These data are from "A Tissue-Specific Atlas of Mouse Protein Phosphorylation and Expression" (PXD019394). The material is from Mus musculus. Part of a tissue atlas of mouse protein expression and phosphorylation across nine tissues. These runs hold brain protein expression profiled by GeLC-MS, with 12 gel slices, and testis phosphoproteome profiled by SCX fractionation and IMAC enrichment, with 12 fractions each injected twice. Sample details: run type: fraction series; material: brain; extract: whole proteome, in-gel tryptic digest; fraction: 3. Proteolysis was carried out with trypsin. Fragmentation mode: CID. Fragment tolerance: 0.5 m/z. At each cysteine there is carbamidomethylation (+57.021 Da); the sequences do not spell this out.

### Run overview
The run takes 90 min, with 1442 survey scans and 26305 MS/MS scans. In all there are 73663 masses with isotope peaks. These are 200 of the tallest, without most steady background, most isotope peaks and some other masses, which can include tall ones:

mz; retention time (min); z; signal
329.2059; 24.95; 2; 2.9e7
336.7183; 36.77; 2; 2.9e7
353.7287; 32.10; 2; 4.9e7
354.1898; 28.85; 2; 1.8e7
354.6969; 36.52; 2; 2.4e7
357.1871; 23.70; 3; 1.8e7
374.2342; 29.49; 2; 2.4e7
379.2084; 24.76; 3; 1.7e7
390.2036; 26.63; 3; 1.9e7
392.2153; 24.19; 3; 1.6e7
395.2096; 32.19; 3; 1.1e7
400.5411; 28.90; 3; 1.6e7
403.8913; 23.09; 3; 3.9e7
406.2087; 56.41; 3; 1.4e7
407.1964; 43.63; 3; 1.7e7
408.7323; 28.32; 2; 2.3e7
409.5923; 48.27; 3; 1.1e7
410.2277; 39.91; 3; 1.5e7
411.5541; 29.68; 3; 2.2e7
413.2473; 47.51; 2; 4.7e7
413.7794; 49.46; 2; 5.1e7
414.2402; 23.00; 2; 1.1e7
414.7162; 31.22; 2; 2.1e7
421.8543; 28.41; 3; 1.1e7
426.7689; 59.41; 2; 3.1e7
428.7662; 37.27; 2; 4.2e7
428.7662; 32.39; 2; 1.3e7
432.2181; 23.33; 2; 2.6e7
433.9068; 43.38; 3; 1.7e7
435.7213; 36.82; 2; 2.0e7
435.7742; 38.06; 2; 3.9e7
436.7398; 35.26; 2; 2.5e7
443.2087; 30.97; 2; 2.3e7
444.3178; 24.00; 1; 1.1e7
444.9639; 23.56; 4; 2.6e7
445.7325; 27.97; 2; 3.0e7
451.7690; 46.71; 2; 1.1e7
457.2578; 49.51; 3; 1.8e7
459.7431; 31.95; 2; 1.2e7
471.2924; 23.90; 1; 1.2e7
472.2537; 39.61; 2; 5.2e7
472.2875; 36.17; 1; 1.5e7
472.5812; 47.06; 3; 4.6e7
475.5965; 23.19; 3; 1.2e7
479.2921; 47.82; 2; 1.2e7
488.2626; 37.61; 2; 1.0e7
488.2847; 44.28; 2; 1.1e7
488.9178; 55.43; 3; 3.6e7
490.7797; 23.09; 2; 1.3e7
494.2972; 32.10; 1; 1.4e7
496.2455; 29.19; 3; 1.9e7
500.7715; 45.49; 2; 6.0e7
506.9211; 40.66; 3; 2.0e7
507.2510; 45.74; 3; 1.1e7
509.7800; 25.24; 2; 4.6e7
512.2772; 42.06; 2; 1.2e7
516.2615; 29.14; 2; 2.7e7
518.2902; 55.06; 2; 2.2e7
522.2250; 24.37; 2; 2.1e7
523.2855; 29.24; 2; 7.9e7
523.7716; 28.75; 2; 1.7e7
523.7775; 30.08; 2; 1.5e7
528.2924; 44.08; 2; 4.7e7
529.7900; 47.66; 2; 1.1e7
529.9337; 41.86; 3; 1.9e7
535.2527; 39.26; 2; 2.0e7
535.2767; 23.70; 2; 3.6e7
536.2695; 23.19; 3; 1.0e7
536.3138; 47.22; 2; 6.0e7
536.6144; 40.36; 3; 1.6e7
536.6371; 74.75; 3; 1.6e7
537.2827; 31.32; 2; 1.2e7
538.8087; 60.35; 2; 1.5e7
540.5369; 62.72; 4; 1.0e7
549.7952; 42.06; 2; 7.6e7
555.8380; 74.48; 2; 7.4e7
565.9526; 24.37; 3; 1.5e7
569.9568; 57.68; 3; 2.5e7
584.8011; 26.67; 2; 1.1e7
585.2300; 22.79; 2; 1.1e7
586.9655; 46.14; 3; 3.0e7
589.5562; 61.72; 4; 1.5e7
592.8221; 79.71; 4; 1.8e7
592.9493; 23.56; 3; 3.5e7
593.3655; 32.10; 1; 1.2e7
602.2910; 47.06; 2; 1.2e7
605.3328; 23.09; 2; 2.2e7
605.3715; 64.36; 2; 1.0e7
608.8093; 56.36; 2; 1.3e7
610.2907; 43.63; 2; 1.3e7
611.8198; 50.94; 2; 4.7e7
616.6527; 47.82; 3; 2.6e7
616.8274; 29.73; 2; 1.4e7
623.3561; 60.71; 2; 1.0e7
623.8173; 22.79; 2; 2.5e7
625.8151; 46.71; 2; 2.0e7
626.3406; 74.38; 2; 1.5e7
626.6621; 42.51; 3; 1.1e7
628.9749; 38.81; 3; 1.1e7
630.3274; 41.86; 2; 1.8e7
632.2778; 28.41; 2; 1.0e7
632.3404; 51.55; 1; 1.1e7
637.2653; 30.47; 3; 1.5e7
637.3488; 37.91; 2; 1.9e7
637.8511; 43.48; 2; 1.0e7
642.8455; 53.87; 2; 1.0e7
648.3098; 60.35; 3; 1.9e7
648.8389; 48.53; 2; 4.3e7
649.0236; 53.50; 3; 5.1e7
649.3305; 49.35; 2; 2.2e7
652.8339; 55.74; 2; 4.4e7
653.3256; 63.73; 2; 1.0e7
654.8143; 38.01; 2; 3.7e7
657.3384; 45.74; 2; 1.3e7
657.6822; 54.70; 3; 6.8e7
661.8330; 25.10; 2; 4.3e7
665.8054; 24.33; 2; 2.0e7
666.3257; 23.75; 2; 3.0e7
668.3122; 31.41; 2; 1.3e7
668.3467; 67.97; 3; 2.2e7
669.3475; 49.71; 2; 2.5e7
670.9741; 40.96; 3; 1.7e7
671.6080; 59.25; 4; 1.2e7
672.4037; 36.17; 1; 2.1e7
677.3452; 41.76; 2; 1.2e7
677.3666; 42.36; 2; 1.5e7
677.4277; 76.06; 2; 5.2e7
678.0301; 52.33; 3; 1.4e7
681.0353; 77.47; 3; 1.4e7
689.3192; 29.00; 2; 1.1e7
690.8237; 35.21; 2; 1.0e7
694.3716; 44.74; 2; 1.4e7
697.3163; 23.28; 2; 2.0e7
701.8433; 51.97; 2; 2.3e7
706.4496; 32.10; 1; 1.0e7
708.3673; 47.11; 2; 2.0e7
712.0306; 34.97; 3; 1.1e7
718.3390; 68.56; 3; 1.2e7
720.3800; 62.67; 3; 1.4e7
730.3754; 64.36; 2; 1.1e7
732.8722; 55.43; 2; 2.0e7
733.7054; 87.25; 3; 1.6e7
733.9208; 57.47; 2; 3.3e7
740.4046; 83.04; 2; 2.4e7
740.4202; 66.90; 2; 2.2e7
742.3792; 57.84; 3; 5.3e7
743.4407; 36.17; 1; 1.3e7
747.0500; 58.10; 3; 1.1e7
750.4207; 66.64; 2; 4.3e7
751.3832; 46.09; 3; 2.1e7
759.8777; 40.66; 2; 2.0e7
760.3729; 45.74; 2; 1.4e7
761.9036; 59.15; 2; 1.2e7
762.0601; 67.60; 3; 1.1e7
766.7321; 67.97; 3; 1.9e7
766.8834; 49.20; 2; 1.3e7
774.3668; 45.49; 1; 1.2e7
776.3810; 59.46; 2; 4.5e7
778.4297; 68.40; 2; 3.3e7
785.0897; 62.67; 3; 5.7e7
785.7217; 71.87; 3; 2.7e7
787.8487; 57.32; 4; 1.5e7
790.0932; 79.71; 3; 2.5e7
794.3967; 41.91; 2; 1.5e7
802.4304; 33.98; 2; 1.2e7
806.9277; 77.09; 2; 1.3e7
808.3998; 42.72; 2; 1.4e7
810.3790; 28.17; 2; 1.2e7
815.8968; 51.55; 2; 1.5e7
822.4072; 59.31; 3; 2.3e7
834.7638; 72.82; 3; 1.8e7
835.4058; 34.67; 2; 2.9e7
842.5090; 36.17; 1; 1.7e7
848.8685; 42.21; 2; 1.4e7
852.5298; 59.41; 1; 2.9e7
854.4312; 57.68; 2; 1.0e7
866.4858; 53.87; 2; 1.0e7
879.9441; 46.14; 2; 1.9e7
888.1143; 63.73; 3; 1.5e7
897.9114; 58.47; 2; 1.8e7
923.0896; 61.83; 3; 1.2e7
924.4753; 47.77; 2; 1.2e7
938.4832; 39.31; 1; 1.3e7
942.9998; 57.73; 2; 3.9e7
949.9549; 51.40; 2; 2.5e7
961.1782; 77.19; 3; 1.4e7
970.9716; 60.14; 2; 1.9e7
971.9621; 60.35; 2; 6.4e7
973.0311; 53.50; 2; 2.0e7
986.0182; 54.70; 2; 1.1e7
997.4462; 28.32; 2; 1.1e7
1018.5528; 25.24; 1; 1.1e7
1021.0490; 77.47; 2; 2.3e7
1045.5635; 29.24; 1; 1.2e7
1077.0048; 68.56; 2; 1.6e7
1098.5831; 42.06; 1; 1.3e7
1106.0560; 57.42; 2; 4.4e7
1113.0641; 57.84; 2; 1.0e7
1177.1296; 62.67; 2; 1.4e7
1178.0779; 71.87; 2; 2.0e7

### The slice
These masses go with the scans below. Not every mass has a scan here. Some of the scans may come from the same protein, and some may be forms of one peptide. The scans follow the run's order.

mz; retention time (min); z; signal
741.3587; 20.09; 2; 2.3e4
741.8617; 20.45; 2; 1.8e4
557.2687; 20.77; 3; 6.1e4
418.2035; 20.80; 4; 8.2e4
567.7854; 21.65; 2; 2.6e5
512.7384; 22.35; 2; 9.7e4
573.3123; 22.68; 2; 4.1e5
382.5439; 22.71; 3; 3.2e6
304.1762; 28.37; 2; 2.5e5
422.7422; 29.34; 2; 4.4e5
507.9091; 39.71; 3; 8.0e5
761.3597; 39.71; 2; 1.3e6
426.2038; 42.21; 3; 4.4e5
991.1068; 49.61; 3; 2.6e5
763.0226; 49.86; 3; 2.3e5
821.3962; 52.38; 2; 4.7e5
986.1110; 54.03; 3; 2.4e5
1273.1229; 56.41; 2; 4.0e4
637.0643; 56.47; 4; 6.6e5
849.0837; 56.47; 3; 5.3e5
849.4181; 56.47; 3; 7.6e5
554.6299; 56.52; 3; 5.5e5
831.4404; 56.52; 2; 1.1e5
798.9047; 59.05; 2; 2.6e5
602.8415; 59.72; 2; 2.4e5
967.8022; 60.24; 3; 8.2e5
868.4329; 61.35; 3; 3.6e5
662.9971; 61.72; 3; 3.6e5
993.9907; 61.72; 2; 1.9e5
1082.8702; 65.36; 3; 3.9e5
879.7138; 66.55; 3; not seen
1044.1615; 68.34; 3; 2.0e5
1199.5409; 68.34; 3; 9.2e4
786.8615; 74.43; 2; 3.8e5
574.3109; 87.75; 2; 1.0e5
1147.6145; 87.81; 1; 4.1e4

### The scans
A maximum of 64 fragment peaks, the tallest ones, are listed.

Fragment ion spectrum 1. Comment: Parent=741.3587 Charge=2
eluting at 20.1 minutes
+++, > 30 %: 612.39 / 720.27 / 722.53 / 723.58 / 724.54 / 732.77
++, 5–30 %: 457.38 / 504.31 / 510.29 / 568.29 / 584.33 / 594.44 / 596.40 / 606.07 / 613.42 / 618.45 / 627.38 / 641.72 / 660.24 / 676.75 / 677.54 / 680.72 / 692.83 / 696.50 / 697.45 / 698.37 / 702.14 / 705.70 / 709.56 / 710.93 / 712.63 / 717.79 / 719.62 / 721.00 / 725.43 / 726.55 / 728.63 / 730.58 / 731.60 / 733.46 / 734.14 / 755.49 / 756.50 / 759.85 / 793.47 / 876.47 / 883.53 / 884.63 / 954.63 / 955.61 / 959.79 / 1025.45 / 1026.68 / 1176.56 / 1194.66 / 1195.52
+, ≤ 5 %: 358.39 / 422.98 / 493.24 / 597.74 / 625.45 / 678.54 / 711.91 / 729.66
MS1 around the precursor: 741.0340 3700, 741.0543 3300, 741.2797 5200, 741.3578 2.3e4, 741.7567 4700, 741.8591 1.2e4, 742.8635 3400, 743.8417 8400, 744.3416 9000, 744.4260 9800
Peptide call: EAAGQAAQHNSELR (prob. 99%)
From: GRIP and coiled-coil domain-containing protein 2 (Gcc2, Q8CHG3)
Peak identities:
504.31 → y4
618.45 → y5
755.49 → y6
883.53 → y7
954.63 → y8
1025.45 → y9
606.07 → y11++
641.72 → y12++
457.38 → b5
1194.66 → b12
510.29 → b6-H2O
1176.56 → b12-H2O
732.77 → precursor-H2O++
756.50 → y6 M+1
1195.52 → b12 M+1

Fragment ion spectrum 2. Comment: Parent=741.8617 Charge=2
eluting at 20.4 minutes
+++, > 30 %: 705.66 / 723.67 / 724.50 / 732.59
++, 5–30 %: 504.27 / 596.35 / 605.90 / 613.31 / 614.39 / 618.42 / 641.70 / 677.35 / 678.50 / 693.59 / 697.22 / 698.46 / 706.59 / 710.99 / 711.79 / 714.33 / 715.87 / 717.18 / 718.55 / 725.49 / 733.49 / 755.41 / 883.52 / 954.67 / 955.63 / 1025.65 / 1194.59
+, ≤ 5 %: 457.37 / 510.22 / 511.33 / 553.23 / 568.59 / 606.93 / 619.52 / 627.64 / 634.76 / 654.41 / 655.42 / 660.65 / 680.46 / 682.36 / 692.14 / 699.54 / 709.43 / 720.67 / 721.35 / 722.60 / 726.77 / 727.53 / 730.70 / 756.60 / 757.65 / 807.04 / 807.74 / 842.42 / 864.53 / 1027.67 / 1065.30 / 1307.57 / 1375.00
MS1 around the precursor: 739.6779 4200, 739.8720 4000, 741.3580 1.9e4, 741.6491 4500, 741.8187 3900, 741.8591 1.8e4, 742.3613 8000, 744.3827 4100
Peptide call: EAAGQAAQHNSELR selected as M+1 (prob. 99%)
From: GRIP and coiled-coil domain-containing protein 2 (Gcc2, Q8CHG3)
Peak identities:
504.27 → y4
618.42 → y5
755.41 → y6
883.52 → y7
954.67 → y8
1025.65 → y9
641.70 → y12++
457.37 → b5
864.53 → b9
1194.59 → b12
1307.57 → b13
510.22 → b6-H2O
709.43 → b8-H2O
732.59 → precursor-H2O++
756.60 → y6 M+1
955.63 → y8 M+1

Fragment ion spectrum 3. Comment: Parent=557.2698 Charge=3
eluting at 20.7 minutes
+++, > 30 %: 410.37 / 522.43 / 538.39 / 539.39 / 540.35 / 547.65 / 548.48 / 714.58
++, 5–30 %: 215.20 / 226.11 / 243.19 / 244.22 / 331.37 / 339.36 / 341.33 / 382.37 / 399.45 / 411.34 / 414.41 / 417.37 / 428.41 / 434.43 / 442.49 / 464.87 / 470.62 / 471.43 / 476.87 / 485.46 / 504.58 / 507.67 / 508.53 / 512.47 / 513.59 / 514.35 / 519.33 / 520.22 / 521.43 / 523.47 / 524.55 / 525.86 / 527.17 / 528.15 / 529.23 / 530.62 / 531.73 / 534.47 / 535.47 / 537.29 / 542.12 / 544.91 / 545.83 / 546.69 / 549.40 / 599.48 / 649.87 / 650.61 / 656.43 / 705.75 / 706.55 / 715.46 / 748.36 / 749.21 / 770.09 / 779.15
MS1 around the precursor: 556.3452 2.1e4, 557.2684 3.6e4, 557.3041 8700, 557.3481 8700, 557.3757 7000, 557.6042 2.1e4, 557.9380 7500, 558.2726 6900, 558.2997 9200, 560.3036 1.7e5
Peptide call: LEETHKEFEQSHR (prob. 99%)
From: GRIP and coiled-coil domain-containing protein 2 (Gcc2, Q8CHG3)
Peak identities:
527.17 → y4
656.43 → y5
530.62 → y8++
599.48 → y9++
649.87 → y10++
714.58 → y11++
779.15 → y12++
243.19 → b2
434.43 → b7++
507.67 → b8++
748.36 → b12++
215.20 → a2

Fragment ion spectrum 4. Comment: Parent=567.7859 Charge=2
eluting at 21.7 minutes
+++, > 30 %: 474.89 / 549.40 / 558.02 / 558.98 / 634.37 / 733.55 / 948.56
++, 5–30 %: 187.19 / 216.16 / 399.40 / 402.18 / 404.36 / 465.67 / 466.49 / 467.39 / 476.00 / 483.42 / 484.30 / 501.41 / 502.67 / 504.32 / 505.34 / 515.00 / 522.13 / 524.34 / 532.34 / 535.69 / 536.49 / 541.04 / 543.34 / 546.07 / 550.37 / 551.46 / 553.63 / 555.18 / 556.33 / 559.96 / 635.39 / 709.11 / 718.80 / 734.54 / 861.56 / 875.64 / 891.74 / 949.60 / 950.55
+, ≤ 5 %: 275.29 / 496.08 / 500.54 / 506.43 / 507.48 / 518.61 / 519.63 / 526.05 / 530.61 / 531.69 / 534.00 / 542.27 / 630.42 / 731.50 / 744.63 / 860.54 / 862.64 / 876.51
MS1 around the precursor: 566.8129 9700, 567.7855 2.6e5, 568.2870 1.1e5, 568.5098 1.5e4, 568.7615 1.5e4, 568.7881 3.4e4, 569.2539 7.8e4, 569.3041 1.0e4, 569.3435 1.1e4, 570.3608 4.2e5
Peptide call: SVSQVETEGAK (prob. 99%)
From: GRIP and coiled-coil domain-containing protein 2 (Gcc2, Q8CHG3)
Peak identities:
275.29 → y3
404.36 → y4
505.34 → y5
634.37 → y6
733.55 → y7
861.56 → y8
948.56 → y9
474.89 → y9++
524.34 → y10++
187.19 → b2
402.18 → b4
501.41 → b5
630.42 → b6
731.50 → b7
860.54 → b8
483.42 → b5-H2O
558.98 → precursor-H2O++
506.43 → y5 M+1
635.39 → y6 M+1
734.54 → y7 M+1
862.64 → y8 M+1
949.60 → y9 M+1

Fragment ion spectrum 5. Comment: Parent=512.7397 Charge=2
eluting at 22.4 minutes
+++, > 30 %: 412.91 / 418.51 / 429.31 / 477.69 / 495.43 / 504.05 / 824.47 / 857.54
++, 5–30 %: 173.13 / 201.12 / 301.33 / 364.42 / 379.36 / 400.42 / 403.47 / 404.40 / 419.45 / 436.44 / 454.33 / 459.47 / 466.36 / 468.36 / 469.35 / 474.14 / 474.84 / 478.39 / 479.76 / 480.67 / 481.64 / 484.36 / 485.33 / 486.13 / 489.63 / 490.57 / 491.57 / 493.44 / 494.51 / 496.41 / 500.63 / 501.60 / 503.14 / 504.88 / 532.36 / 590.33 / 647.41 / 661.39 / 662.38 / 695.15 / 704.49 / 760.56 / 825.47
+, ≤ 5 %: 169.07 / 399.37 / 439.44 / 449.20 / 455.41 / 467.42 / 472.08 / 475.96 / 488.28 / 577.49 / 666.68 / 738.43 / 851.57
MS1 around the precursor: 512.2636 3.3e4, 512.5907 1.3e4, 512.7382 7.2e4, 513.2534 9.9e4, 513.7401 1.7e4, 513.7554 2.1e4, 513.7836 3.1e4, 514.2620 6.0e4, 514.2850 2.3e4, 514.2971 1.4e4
Peptide call: SLYEENNR (prob. 98%)
From: GRIP and coiled-coil domain-containing protein 2 (Gcc2, Q8CHG3)
Peak identities:
403.47 → y3
532.36 → y4
661.39 → y5
824.47 → y6
412.91 → y6++
469.35 → y7++
201.12 → b2
364.42 → b3
493.44 → b4
173.13 → a2
504.05 → precursor-H2O++
662.38 → y5 M+1
825.47 → y6 M+1

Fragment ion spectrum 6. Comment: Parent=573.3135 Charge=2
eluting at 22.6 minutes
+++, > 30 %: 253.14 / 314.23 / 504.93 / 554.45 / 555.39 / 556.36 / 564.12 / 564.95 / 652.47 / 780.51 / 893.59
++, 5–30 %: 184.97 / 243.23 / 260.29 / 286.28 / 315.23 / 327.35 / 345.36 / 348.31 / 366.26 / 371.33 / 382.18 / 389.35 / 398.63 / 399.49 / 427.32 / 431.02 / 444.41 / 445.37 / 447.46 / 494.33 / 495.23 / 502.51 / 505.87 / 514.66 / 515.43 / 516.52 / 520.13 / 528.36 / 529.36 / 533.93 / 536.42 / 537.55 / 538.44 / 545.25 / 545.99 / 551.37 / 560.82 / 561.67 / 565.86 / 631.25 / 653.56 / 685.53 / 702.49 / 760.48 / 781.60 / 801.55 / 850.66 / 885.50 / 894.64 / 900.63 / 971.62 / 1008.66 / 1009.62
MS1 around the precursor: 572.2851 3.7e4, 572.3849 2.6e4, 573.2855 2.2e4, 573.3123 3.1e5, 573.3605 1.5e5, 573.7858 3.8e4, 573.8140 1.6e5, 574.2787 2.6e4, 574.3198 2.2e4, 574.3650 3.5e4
Peptide call: HDLQHAVVAR (prob. 99%)
From: Contactin-associated protein-like 2 (Cntnap2, Q9CPW0)
Peak identities:
345.36 → y3
444.41 → y4
515.43 → y5
652.47 → y6
780.51 → y7
893.59 → y8
447.46 → y8++
1008.66 → y9
504.93 → y9++
253.14 → b2
366.26 → b3
494.33 → b4
631.25 → b5
702.49 → b6
801.55 → b7
900.63 → b8
971.62 → b9
327.35 → y3-H2O
427.32 → y4-NH3
348.31 → b3-H2O
685.53 → b6-NH3
564.12 → precursor-H2O++
495.23 → b4 M+1
516.52 → y5 M+1
653.56 → y6 M+1
781.60 → y7 M+1
894.64 → y8 M+1
1009.62 → y9 M+1

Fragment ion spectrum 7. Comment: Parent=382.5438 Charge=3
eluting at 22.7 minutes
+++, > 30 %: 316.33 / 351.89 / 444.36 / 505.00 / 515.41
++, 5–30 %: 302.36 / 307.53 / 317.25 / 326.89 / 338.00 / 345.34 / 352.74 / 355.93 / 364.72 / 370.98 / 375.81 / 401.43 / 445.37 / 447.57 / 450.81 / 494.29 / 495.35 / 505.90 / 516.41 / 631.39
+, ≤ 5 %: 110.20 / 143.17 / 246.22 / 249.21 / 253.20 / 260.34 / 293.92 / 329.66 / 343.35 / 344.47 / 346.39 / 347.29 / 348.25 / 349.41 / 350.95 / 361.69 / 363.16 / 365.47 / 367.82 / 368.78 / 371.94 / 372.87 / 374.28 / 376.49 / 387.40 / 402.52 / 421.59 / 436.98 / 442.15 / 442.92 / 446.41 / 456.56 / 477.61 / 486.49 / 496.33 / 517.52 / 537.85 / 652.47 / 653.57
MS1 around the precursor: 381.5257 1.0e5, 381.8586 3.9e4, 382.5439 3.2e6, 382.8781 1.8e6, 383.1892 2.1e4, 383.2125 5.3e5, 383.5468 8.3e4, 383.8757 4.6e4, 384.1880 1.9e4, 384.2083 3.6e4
The same neutral mass as scan 6, in a different charge state and at about the same time. Recurring here: that scan's b4, b5, y3, y4, y5, y6, y8++ and y9++.
Peptide call: HDLQHAVVAR (prob. 99%)
From: Contactin-associated protein-like 2 (Cntnap2, Q9CPW0)
Peak identities:
246.22 → y2
345.34 → y3
444.36 → y4
515.41 → y5
652.47 → y6
326.89 → y6++
447.57 → y8++
505.00 → y9++
253.20 → b2
494.29 → b4
631.39 → b5
316.33 → b5++
351.89 → b6++
401.43 → b7++
450.81 → b8++
445.37 → y4 M+1
495.35 → b4 M+1
516.41 → y5 M+1
653.57 → y6 M+1

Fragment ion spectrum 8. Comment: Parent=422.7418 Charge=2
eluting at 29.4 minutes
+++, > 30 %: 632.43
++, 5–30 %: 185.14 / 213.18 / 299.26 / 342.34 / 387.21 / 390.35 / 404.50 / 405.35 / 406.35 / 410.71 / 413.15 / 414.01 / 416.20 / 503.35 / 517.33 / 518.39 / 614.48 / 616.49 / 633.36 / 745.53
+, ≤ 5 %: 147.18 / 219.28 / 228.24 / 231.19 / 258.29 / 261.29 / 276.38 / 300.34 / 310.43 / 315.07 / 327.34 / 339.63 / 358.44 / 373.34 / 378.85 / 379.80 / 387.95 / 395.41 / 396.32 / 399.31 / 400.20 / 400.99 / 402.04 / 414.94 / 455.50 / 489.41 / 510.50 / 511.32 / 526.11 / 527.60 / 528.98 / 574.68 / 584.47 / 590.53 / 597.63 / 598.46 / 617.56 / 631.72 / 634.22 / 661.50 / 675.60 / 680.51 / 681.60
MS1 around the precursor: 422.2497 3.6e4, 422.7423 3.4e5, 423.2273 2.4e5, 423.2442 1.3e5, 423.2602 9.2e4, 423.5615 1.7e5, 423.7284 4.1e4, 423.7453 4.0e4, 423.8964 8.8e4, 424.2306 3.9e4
Peptide call: VLELENK (prob. 99%)
From: GRIP and coiled-coil domain-containing protein 2 (Gcc2, Q8CHG3)
Peak identities:
147.18 → y1
261.29 → y2
390.35 → y3
503.35 → y4
632.43 → y5
745.53 → y6
213.18 → b2
342.34 → b3
455.50 → b4
584.47 → b5
614.48 → y5-H2O
680.51 → b6-H2O
185.14 → a2
414.01 → precursor-H2O++
633.36 → y5 M+1

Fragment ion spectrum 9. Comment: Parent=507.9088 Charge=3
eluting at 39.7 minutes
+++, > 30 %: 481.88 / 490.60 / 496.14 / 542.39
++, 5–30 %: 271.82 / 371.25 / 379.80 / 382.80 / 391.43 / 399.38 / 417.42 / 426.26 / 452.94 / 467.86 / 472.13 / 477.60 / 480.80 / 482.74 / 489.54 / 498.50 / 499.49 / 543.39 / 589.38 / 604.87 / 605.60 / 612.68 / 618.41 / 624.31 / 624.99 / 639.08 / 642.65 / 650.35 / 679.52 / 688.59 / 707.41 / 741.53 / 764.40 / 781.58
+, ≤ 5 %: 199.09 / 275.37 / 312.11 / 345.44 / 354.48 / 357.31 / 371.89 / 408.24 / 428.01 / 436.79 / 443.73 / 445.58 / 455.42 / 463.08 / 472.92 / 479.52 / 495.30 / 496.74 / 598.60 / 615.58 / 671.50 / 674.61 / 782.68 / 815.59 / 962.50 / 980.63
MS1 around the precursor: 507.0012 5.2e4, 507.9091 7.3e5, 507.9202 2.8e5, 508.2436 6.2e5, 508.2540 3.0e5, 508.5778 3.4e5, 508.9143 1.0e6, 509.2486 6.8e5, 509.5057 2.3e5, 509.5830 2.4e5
Peptide call: HYYWGGSEPGIQK (prob. 99%)
From: Contactin-associated protein-like 2 (Cntnap2, Q9CPW0)
Peak identities:
542.39 → y5
271.82 → y5++
671.50 → y6
379.80 → y7++
408.24 → y8++
436.79 → y9++
650.35 → b4
707.41 → b5
764.40 → b6
382.80 → b6++
426.26 → b7++
490.60 → b8++
624.31 → b11++
688.59 → b12++
417.42 → b7-H2O++
481.88 → b8-H2O++
679.52 → b12-H2O++
543.39 → y5 M+1

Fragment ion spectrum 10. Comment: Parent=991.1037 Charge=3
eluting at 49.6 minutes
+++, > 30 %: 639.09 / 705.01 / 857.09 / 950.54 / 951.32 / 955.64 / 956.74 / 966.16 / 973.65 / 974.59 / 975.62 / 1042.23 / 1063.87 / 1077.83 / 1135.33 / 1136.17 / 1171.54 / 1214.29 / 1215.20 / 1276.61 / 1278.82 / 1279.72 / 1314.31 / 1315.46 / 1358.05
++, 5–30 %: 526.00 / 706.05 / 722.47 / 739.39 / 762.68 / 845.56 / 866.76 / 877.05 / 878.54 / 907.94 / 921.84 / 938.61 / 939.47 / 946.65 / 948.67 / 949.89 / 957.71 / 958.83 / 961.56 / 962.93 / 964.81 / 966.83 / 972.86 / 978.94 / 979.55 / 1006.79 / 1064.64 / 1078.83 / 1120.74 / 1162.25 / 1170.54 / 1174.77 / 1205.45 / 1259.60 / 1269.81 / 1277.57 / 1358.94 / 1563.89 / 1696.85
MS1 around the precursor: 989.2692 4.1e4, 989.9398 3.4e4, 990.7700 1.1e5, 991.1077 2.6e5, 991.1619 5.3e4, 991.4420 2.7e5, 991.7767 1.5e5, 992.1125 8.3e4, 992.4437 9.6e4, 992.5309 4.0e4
Peptide call: GAESAESADAAIM[+15.9949]NNDPNFTETIDESKK (prob. 90%)
From: Contactin-associated protein-like 2 (Cntnap2, Q9CPW0)
Peak identities:
526.00 → y9++
705.01 → y12++
762.68 → y13++
949.89 → y16++
1006.79 → y17++
1042.23 → y18++
1077.83 → y19++
1135.33 → y20++
1170.54 → y21++
1214.29 → y22++
1278.82 → y23++
1314.31 → y24++
1358.05 → y25++
948.67 → y26+++
961.56 → b19++
1269.81 → y23-H2O++
1174.77 → b23-H2O++

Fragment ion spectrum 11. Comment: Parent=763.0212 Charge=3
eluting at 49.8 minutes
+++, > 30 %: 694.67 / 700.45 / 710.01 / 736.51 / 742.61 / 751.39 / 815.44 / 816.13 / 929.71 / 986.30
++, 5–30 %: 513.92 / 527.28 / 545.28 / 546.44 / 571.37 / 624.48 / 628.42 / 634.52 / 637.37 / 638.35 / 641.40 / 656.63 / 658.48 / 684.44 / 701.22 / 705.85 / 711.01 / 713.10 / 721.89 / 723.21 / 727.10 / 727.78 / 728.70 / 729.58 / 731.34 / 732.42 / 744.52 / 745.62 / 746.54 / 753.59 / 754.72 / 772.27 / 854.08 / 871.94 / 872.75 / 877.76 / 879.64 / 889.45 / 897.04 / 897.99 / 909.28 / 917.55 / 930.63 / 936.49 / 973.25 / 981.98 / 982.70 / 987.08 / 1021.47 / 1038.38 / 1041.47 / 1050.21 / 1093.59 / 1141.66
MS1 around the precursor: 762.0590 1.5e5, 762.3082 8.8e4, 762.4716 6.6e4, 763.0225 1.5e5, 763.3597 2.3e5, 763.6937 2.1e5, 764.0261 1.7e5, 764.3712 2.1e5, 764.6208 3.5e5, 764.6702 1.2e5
Peptide call: TSQIDISSGSGLN[+0.9840]DGQWHEVR (prob. 70%); else TSQIDISSGSGLNDGQ[+0.9840]WHEVR (prob. 20%)
From: Contactin-associated protein-like 2 (Cntnap2, Q9CPW0)
Peak identities (best match):
513.92 → y8++
1141.66 → y9
571.37 → y9++
656.63 → y11++
728.70 → y13++
815.44 → y15++
871.94 → y16++
929.71 → y17++
986.30 → y18++
1050.21 → y19++
1093.59 → y20++
545.28 → b5
658.48 → b6
889.45 → b9
527.28 → b5-H2O
641.40 → b6-NH3

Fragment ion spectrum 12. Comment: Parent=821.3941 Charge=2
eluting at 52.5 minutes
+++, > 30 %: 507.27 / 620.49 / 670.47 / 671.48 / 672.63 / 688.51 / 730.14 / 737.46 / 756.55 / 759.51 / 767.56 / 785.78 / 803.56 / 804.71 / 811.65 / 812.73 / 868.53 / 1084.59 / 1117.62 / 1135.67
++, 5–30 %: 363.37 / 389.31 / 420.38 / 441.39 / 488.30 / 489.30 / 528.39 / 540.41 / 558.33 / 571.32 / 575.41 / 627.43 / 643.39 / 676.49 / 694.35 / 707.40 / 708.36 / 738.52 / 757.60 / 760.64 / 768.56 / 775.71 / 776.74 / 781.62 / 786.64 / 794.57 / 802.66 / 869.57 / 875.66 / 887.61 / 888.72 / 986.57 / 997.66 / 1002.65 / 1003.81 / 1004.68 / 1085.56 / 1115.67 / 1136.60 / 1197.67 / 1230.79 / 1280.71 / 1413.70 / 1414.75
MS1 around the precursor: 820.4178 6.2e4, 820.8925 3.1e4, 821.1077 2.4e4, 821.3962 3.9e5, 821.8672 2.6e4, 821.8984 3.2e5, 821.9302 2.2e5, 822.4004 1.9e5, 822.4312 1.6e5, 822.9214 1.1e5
Peptide call: EVSELSETFISGSEK (prob. 99%)
From: GRIP and coiled-coil domain-containing protein 2 (Gcc2, Q8CHG3)
Peak identities:
363.37 → y3
420.38 → y4
507.27 → y5
620.49 → y6
767.56 → y7
868.53 → y8
997.66 → y9
1084.59 → y10
1197.67 → y11
1413.70 → y13
707.40 → y13++
558.33 → b5
875.66 → b8
1135.67 → b10
489.30 → y5-H2O
540.41 → b5-H2O
627.43 → b6-H2O
1117.62 → b10-H2O
768.56 → y7 M+1
869.57 → y8 M+1
1085.56 → y10 M+1
1136.60 → b10 M+1
1414.75 → y13 M+1

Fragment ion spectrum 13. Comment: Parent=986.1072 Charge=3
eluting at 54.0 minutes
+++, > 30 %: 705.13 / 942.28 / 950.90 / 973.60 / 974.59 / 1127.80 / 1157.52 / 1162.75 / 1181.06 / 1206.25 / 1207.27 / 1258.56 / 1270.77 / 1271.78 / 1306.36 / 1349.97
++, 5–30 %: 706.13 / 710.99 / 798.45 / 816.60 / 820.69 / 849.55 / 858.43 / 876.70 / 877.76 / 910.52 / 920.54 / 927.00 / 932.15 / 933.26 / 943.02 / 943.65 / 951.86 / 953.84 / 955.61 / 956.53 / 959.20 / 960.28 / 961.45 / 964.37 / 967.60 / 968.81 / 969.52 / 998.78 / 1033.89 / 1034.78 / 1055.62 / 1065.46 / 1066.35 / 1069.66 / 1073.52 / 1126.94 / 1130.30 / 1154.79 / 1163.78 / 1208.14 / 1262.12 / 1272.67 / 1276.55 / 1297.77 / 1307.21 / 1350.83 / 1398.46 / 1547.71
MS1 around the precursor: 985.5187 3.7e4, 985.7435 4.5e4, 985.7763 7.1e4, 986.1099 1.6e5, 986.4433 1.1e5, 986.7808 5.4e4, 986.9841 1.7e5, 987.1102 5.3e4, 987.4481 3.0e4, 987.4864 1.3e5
Peptide call: GAESAESADAAIMNNDPNFTETIDESKK selected as M+1 (prob. 35%); else GAESAESADAAIMNNDPN[+0.9840]FTETIDESKK (prob. 25%); else GAESAESADAAIMNN[+0.9840]DPNFTETIDESKK (prob. 15%); else GAESAESADAAIMN[+0.9840]NDPNFTETIDESKK (prob. 10%)
From: Contactin-associated protein-like 2 (Cntnap2, Q9CPW0)
Peak identities (best match):
705.13 → y12++
876.70 → y15++
942.28 → y16++
998.78 → y17++
1033.89 → y18++
1069.66 → y19++
1126.94 → y20++
1162.75 → y21++
1206.25 → y22++
1270.77 → y23++
1306.36 → y24++
1349.97 → y25++
960.28 → b11
1073.52 → b12
1547.71 → b16
961.45 → b11 M+1

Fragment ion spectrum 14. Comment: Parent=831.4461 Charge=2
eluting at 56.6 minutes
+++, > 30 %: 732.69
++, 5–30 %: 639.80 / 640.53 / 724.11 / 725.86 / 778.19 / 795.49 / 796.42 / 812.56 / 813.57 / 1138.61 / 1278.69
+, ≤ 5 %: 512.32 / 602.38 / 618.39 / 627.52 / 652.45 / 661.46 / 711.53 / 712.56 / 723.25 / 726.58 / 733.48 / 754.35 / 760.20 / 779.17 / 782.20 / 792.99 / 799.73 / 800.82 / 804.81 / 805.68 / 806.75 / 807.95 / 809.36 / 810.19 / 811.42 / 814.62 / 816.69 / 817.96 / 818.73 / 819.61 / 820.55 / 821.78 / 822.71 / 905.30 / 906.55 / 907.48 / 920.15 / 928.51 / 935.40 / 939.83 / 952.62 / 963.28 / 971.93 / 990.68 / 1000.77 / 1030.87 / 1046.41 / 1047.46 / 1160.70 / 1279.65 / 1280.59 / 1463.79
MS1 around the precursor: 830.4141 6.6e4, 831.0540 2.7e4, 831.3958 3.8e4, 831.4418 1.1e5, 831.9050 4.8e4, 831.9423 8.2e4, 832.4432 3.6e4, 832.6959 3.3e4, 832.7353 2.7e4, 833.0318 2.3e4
Peptide call: VVPLDWNGEGHIGLR (prob. 90%)
From: a variant or close relative of Contactin-associated protein-like 2 (Cntnap2, Q9CPW0)
Peak identities:
652.45 → y6
952.62 → y9
1138.61 → y10
1463.79 → y13
732.69 → y13++
796.42 → a7

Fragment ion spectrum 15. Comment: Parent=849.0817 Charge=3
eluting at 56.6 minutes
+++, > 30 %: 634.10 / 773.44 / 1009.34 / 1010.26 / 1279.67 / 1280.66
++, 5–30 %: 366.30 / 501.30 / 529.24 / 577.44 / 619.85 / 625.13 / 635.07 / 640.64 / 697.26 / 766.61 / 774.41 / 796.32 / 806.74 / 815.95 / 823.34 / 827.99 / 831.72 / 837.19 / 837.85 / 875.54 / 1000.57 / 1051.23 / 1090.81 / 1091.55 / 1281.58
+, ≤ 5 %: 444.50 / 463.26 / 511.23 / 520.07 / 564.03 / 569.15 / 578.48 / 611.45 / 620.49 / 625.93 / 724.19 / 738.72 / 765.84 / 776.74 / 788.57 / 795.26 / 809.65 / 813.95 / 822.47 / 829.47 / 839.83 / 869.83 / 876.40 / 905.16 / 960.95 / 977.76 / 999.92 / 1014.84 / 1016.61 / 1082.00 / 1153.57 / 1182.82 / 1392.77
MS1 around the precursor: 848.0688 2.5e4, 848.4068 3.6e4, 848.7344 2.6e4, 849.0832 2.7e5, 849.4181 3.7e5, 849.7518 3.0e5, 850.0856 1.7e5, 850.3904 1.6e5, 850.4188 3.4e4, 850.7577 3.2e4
Peptide call: LDHYPAVGYHLPSSSDTLFNSPK (prob. 99%)
From: Contactin-associated protein-like 2 (Cntnap2, Q9CPW0)
Peak identities:
1279.67 → y12
1392.77 → y13
875.54 → y16++
1009.34 → y19++
1090.81 → y20++
773.44 → y21+++
366.30 → b3
529.24 → b4
697.26 → b6
796.32 → b7
1016.61 → b9
1153.57 → b10
577.44 → b10++
634.10 → b11++
1051.23 → b19++
511.23 → b4-H2O
625.13 → b11-H2O++
1280.66 → y12 M+1

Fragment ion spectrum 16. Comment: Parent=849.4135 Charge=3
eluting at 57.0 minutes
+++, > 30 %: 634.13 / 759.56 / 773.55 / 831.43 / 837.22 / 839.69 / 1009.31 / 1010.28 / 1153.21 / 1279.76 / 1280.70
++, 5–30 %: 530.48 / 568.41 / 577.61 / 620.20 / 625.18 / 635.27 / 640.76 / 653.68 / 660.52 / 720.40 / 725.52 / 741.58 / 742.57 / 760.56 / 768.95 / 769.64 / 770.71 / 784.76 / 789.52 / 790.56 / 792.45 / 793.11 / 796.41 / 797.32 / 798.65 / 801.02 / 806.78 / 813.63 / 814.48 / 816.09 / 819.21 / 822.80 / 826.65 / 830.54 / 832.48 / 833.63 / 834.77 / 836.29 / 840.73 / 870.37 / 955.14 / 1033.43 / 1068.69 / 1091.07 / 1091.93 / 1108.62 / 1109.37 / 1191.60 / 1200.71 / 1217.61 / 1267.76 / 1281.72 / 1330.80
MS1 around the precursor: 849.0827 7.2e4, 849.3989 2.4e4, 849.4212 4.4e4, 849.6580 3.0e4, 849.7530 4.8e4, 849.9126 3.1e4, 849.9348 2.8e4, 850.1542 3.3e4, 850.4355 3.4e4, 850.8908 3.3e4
Peptide call: LDHYPAVGYHLPSSSDTLFN[+0.9840]SPK (prob. 50%)
From: Contactin-associated protein-like 2 (Cntnap2, Q9CPW0), if the peptide is right
Peak identities:
640.76 → y12++
1091.07 → y20++
773.55 → y21+++
796.41 → b7
634.13 → b11++
769.64 → b14++
870.37 → b16++
1108.62 → b20++
1200.71 → b22++
1009.31 → y9 or y19++

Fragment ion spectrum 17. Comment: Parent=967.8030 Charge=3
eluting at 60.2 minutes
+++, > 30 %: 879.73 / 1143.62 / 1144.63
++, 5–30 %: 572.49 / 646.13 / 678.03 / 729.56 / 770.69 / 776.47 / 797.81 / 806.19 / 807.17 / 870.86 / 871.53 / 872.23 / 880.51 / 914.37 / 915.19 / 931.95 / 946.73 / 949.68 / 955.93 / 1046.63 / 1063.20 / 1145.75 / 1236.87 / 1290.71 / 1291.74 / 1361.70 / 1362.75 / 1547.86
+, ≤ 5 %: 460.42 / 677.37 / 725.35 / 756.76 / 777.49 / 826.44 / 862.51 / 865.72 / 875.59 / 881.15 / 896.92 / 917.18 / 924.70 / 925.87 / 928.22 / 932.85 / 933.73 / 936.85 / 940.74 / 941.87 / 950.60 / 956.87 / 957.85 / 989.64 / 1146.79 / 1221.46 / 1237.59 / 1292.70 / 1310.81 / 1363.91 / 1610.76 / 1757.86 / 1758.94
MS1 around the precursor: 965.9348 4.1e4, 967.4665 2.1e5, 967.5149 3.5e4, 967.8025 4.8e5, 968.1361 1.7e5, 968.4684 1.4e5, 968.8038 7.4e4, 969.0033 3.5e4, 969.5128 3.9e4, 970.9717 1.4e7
Peptide call: NWKPYHQDGNIWAFPGNVNSDSVVR selected as M+1 (prob. 80%); else NWKPYHQDGN[+0.9840]IWAFPGNVNSDSVVR (prob. 5%)
From: a variant or close relative of Contactin-associated protein-like 2 (Cntnap2, Q9CPW0)
Peak identities (best match):
460.42 → y4
776.47 → y7
875.59 → y8
989.64 → y9
1046.63 → y10
1143.62 → y11
572.49 → y11++
1290.71 → y12
646.13 → y12++
1361.70 → y13
1547.86 → y14
1236.87 → y22++
826.44 → b6
677.37 → b11++
770.69 → b12++
1610.76 → b13
806.19 → b13++
1757.86 → b14
879.73 → b14++
928.22 → b15++
1063.20 → b18++
777.49 → y7 M+1
1144.63 → y11 M+1
1291.74 → y12 M+1
1362.75 → y13 M+1
1758.94 → b14 M+1

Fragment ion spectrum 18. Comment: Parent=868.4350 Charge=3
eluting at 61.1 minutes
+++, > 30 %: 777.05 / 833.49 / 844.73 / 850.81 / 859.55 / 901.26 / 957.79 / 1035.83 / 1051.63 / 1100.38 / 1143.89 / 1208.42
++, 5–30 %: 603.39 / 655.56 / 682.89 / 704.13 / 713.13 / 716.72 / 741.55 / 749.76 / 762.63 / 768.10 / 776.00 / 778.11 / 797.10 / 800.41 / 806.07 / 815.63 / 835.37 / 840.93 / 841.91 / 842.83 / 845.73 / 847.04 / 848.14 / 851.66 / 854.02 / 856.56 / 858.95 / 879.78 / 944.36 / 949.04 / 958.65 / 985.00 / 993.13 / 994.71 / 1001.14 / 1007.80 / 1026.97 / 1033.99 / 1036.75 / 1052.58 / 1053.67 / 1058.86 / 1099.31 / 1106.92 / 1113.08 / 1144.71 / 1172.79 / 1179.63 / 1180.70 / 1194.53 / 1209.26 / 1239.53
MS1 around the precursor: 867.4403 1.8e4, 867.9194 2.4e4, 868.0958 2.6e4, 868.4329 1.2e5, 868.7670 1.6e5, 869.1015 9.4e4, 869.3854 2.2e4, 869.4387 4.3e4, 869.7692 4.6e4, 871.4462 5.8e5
Peptide call: TSESEGVLLHGEGQQGDYITLELK (prob. 99%)
From: Contactin-associated protein-like 2 (Cntnap2, Q9CPW0)
Peak identities:
603.39 → y5
994.71 → y8
1179.63 → y10
682.89 → y12++
776.00 → y14++
844.73 → y15++
901.26 → y16++
957.79 → y17++
1035.83 → y19++
1100.38 → y20++
1143.89 → y21++
1208.42 → y22++
1239.53 → b12
713.13 → b14++
777.05 → b15++
944.36 → b18++
1001.14 → b19++
1172.79 → b22++
1051.63 → y9 or b20++
1180.70 → y10 M+1

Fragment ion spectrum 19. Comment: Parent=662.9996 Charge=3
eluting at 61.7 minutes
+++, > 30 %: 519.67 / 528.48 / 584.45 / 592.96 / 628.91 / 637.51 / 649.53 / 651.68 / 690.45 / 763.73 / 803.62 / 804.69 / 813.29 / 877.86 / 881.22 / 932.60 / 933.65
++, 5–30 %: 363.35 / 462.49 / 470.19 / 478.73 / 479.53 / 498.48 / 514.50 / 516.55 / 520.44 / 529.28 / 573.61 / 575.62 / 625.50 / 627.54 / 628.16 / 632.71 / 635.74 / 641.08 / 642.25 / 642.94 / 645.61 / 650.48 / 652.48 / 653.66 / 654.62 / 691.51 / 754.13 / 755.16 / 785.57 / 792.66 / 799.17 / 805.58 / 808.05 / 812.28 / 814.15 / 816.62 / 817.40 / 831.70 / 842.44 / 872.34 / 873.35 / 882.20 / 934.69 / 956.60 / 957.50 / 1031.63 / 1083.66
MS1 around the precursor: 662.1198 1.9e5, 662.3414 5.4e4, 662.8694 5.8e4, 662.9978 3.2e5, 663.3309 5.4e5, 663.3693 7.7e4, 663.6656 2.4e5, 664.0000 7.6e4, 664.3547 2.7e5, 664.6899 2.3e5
Peptide call: SHFADNLGNVEIDLVESK (prob. 99%)
From: Contactin-associated protein-like 2 (Cntnap2, Q9CPW0)
Peak identities:
363.35 → y3
462.49 → y4
575.62 → y5
690.45 → y6
803.62 → y7
932.60 → y8
1031.63 → y9
516.55 → y9++
573.61 → y10++
842.44 → b8
956.60 → b9
478.73 → b9++
528.48 → b10++
592.96 → b11++
649.53 → b12++
763.73 → b14++
813.29 → b15++
877.86 → b16++
785.57 → b7 or y7-H2O
691.51 → y6 M+1
933.65 → y8 M+1
957.50 → b9 M+1

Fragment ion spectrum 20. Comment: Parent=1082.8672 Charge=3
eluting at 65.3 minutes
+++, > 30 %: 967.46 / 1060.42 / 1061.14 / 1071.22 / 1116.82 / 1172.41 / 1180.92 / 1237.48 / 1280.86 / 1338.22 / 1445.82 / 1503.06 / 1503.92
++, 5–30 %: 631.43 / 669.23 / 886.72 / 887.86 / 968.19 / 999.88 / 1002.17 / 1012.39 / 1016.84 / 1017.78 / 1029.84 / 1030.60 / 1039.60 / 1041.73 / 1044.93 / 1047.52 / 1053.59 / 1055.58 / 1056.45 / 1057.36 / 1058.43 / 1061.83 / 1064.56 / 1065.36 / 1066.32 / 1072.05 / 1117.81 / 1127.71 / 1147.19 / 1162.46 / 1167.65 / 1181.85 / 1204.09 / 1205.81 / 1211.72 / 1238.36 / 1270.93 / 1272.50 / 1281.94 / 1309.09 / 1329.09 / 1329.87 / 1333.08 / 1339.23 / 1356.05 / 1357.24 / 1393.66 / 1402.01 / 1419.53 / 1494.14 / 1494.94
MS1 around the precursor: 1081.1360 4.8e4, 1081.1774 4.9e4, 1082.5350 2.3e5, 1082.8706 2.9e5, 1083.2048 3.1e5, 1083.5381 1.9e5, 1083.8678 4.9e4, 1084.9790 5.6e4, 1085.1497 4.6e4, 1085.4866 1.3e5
Peptide call: LQDSQNSLQISVSEYQ[+0.9840]TLQAEHDTLLER (prob. 65%); else LQDSQNSLQISVSEYQTLQ[+0.9840]AEHDTLLER (prob. 25%)
From: GRIP and coiled-coil domain-containing protein 2 (Gcc2, Q8CHG3)
Peak identities (best match):
631.43 → y5
1012.39 → y8
1211.72 → y10
967.46 → y16++
1016.84 → y17++
1060.42 → y18++
1116.82 → y19++
1180.92 → y20++
1237.48 → y21++
1280.86 → y22++
1338.22 → y23++
1445.82 → y25++
1503.06 → y26++
1127.71 → b10
1309.09 → b23++
1329.09 → y23-H2O++
669.23 → b6-NH3

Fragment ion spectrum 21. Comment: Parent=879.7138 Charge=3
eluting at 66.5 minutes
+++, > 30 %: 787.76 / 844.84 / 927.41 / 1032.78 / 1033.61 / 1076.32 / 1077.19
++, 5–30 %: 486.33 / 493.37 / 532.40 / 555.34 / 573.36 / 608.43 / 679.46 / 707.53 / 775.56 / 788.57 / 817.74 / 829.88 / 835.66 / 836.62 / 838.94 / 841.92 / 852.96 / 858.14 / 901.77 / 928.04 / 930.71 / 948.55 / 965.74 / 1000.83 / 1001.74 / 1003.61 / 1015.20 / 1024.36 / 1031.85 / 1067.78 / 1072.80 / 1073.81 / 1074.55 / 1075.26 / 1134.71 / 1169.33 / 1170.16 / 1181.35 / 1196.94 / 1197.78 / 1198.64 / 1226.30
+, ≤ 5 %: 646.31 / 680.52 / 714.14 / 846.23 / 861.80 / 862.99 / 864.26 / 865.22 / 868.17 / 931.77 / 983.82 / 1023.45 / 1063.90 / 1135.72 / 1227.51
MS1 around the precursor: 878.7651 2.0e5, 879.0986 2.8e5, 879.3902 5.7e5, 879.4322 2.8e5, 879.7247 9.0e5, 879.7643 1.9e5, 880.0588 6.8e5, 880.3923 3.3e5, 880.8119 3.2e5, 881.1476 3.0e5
Peptide call: GGAGGWSPSDSDHYQ[+0.9840]WLQVDFGNR (prob. 65%); else GGAGGWSPSDSDHYQWLQVDFGNR selected as M+1 (prob. 20%)
From: Contactin-associated protein-like 2 (Cntnap2, Q9CPW0)
Peak identities (best match):
493.37 → y4
608.43 → y5
707.53 → y6
835.66 → y7
948.55 → y8
1134.71 → y9
1032.78 → y17++
1076.32 → y18++
486.33 → b6
573.36 → b7
1074.55 → b12
1067.78 → y18-H2O++
555.34 → b7-H2O
836.62 → y7 M+1
1135.72 → y9 M+1

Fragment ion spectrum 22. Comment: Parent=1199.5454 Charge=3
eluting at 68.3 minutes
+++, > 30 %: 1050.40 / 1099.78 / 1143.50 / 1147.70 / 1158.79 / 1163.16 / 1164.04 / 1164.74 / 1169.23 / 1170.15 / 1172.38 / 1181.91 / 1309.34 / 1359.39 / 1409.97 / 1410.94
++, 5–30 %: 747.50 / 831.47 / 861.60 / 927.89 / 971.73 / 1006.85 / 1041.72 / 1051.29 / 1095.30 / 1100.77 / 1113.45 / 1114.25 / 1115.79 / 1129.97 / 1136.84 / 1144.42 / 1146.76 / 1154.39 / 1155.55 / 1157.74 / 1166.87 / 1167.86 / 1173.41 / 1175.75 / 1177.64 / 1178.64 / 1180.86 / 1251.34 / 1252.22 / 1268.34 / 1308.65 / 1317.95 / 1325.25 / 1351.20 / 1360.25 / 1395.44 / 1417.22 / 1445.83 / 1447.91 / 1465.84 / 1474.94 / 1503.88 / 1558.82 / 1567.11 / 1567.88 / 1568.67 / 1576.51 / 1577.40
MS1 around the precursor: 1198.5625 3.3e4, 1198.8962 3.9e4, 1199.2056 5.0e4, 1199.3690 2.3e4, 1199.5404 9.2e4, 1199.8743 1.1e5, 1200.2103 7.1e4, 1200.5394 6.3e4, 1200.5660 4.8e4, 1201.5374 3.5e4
Peptide call: EEGEGM[+15.9949]ETTDSESVSSAGTHIQSLEQLLSSPDTK selected as M+1 (prob. 85%)
From: GRIP and coiled-coil domain-containing protein 2 (Gcc2, Q8CHG3)
Peak identities:
747.50 → y7
1445.83 → y13
1558.82 → y14
927.89 → y17++
1006.85 → y19++
1050.40 → y20++
1099.78 → y21++
1143.50 → y22++
1251.34 → y24++
1308.65 → y25++
1359.39 → y26++
1409.97 → y27++
1576.51 → y30++
1113.45 → y32+++
1095.30 → b10

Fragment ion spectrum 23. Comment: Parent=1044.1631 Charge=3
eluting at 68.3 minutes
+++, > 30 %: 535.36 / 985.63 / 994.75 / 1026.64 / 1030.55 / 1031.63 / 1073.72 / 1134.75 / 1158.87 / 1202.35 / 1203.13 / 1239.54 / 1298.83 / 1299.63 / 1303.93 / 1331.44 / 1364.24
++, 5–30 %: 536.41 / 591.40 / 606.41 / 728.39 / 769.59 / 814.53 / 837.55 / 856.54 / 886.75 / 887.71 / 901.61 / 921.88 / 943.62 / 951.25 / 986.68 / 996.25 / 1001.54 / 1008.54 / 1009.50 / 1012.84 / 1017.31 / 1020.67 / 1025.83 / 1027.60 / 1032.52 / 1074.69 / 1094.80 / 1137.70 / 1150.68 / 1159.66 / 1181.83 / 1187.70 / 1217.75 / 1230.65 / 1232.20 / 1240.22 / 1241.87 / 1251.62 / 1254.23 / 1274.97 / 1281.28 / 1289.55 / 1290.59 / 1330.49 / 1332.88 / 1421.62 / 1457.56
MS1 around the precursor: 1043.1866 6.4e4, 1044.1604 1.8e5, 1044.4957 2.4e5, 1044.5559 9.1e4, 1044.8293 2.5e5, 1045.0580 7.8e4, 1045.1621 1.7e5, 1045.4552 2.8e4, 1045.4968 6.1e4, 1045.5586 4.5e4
Peptide call: CDEPLISGLPHVSFSSSSSLSSSYAPGYAK (prob. 90%)
From: Contactin-associated protein-like 2 (Cntnap2, Q9CPW0)
Peak identities:
535.36 → y5
606.41 → y6
769.59 → y7
856.54 → y8
943.62 → y9
1030.55 → y10
1230.65 → y12
1073.72 → y21++
1158.87 → y23++
1202.35 → y24++
728.39 → b6
985.63 → b9
951.25 → b18++
994.75 → b19++
1094.80 → b21++
1181.83 → b23++
1298.83 → b25++
1457.56 → b28++
1254.23 → b24-H2O++
536.41 → y5 M+1
986.68 → b9 M+1
1031.63 → y10 M+1

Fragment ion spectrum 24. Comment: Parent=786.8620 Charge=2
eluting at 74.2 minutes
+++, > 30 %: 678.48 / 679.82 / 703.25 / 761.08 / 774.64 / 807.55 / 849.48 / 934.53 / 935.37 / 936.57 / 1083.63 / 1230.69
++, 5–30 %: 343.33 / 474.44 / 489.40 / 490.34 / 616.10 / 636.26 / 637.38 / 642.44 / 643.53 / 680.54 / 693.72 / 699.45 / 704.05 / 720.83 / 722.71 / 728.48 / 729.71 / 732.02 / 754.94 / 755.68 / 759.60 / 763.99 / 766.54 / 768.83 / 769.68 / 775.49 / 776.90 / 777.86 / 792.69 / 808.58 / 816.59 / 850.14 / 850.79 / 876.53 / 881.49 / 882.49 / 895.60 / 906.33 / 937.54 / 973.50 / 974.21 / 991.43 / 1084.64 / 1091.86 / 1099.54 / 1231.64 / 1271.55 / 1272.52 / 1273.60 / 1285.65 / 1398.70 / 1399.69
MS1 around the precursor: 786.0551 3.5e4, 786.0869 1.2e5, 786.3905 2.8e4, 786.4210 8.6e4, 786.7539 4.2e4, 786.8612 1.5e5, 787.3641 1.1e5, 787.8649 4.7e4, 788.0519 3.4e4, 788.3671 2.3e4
Peptide call: DVGAFFEEGM[+15.9949]WLR (prob. 99%)
From: Contactin-associated protein-like 2 (Cntnap2, Q9CPW0)
Peak identities:
474.44 → y3
678.48 → y5
807.55 → y6
936.57 → y7
1083.63 → y8
1230.69 → y9
616.10 → y9++
679.82 → y11++
729.71 → y12++
343.33 → b4
490.34 → b5
637.38 → b6
766.54 → b7
895.60 → b8
1099.54 → b10
1285.65 → b11
1398.70 → b12
934.53 → b9-H2O
777.86 → precursor-H2O++
808.58 → y6 M+1
935.37 → b9-H2O M+1
937.54 → y7 M+1
1084.64 → y8 M+1
1231.64 → y9 M+1
1399.69 → b12 M+1

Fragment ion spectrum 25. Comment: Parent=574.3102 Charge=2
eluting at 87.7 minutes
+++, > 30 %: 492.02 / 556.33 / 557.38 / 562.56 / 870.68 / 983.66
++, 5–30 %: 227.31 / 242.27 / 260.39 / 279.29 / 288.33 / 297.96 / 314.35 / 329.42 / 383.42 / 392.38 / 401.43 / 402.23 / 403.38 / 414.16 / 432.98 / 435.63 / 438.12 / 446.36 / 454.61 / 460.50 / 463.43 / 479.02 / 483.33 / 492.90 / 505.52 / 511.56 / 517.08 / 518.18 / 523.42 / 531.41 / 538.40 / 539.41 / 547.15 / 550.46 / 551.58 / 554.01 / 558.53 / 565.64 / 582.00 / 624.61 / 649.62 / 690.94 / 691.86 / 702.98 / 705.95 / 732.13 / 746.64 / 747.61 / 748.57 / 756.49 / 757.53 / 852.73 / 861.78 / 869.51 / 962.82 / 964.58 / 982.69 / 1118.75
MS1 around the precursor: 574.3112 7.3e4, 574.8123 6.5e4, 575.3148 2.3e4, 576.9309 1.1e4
Peptide call: TWNPSGLLLF (prob. 99%)
From: Contactin-associated protein-like 2 (Cntnap2, Q9CPW0)
Peak identities:
279.29 → y2
392.38 → y3
505.52 → y4
562.56 → y5
649.62 → y6
746.64 → y7
288.33 → b2
402.23 → b3
756.49 → b7
869.51 → b8
982.69 → b9
852.73 → b8-NH3
964.58 → b9-H2O
260.39 → a2
565.64 → precursor-H2O++

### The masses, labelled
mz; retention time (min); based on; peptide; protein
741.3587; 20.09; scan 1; EAAGQAAQHNSELR; Gcc2
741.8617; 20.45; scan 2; EAAGQAAQHNSELR selected as M+1; Gcc2
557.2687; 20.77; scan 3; LEETHKEFEQSHR; Gcc2
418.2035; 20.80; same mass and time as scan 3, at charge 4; LEETHKEFEQSHR; Gcc2
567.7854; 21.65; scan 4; SVSQVETEGAK; Gcc2
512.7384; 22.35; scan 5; SLYEENNR; Gcc2
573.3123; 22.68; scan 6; HDLQHAVVAR; Cntnap2
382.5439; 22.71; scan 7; HDLQHAVVAR; Cntnap2
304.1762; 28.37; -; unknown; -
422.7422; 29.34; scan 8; VLELENK; Gcc2
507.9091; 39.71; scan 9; HYYWGGSEPGIQK; Cntnap2
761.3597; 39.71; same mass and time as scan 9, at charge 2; HYYWGGSEPGIQK; Cntnap2
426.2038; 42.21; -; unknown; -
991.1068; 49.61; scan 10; GAESAESADAAIM[+15.9949]NNDPNFTETIDESKK; Cntnap2
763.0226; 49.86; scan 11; TSQIDISSGSGLN[+0.9840]DGQWHEVR (site uncertain); Cntnap2
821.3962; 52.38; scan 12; EVSELSETFISGSEK; Gcc2
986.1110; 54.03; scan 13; GAESAESADAAIMNNDPNFTETIDESKK selected as M+1 (modification uncertain); Cntnap2
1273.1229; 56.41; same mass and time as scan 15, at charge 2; LDHYPAVGYHLPSSSDTLFNSPK; Cntnap2
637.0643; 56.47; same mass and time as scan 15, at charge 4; LDHYPAVGYHLPSSSDTLFNSPK; Cntnap2
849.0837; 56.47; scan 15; LDHYPAVGYHLPSSSDTLFNSPK; Cntnap2
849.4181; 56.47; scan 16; LDHYPAVGYHLPSSSDTLFN[+0.9840]SPK (only a guess); Cntnap2, if the peptide is right
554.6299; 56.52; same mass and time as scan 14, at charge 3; VVPLDWNGEGHIGLR; a variant or close relative of Cntnap2
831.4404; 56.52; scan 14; VVPLDWNGEGHIGLR; a variant or close relative of Cntnap2
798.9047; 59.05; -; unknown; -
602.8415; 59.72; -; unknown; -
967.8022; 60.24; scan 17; NWKPYHQDGNIWAFPGNVNSDSVVR selected as M+1 (modification uncertain); a variant or close relative of Cntnap2
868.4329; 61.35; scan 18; TSESEGVLLHGEGQQGDYITLELK; Cntnap2
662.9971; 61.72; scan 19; SHFADNLGNVEIDLVESK; Cntnap2
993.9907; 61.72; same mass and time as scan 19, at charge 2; SHFADNLGNVEIDLVESK; Cntnap2
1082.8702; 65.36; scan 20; LQDSQNSLQISVSEYQ[+0.9840]TLQAEHDTLLER (site uncertain); Gcc2
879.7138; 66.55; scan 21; GGAGGWSPSDSDHYQ[+0.9840]WLQVDFGNR (uncertain); Cntnap2
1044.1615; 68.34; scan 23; CDEPLISGLPHVSFSSSSSLSSSYAPGYAK; Cntnap2
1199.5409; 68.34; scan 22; EEGEGM[+15.9949]ETTDSESVSSAGTHIQSLEQLLSSPDTK selected as M+1; Gcc2
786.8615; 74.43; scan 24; DVGAFFEEGM[+15.9949]WLR; Cntnap2
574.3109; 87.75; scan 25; TWNPSGLLLF; Cntnap2
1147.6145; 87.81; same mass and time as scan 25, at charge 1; TWNPSGLLLF; Cntnap2

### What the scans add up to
- Scans 1, 2, 3, 4, 5, 8, 12, 20 and 22: 8 peptides of GRIP and coiled-coil domain-containing protein 2 (Gcc2, Q8CHG3). These scans cover residues 112-124, 431-445, 624-637, 681-688, 799-805, 1330-1340, 1357-1384 and 1505-1538 of its 1680 residues.
- Scans 6, 7, 9, 10, 11, 13, 14, 15, 17, 18, 19, 21, 23, 24 and 25: 13 peptides of Contactin-associated protein-like 2 (Cntnap2, Q9CPW0) or of its close relatives. Scan 16 may belong here too.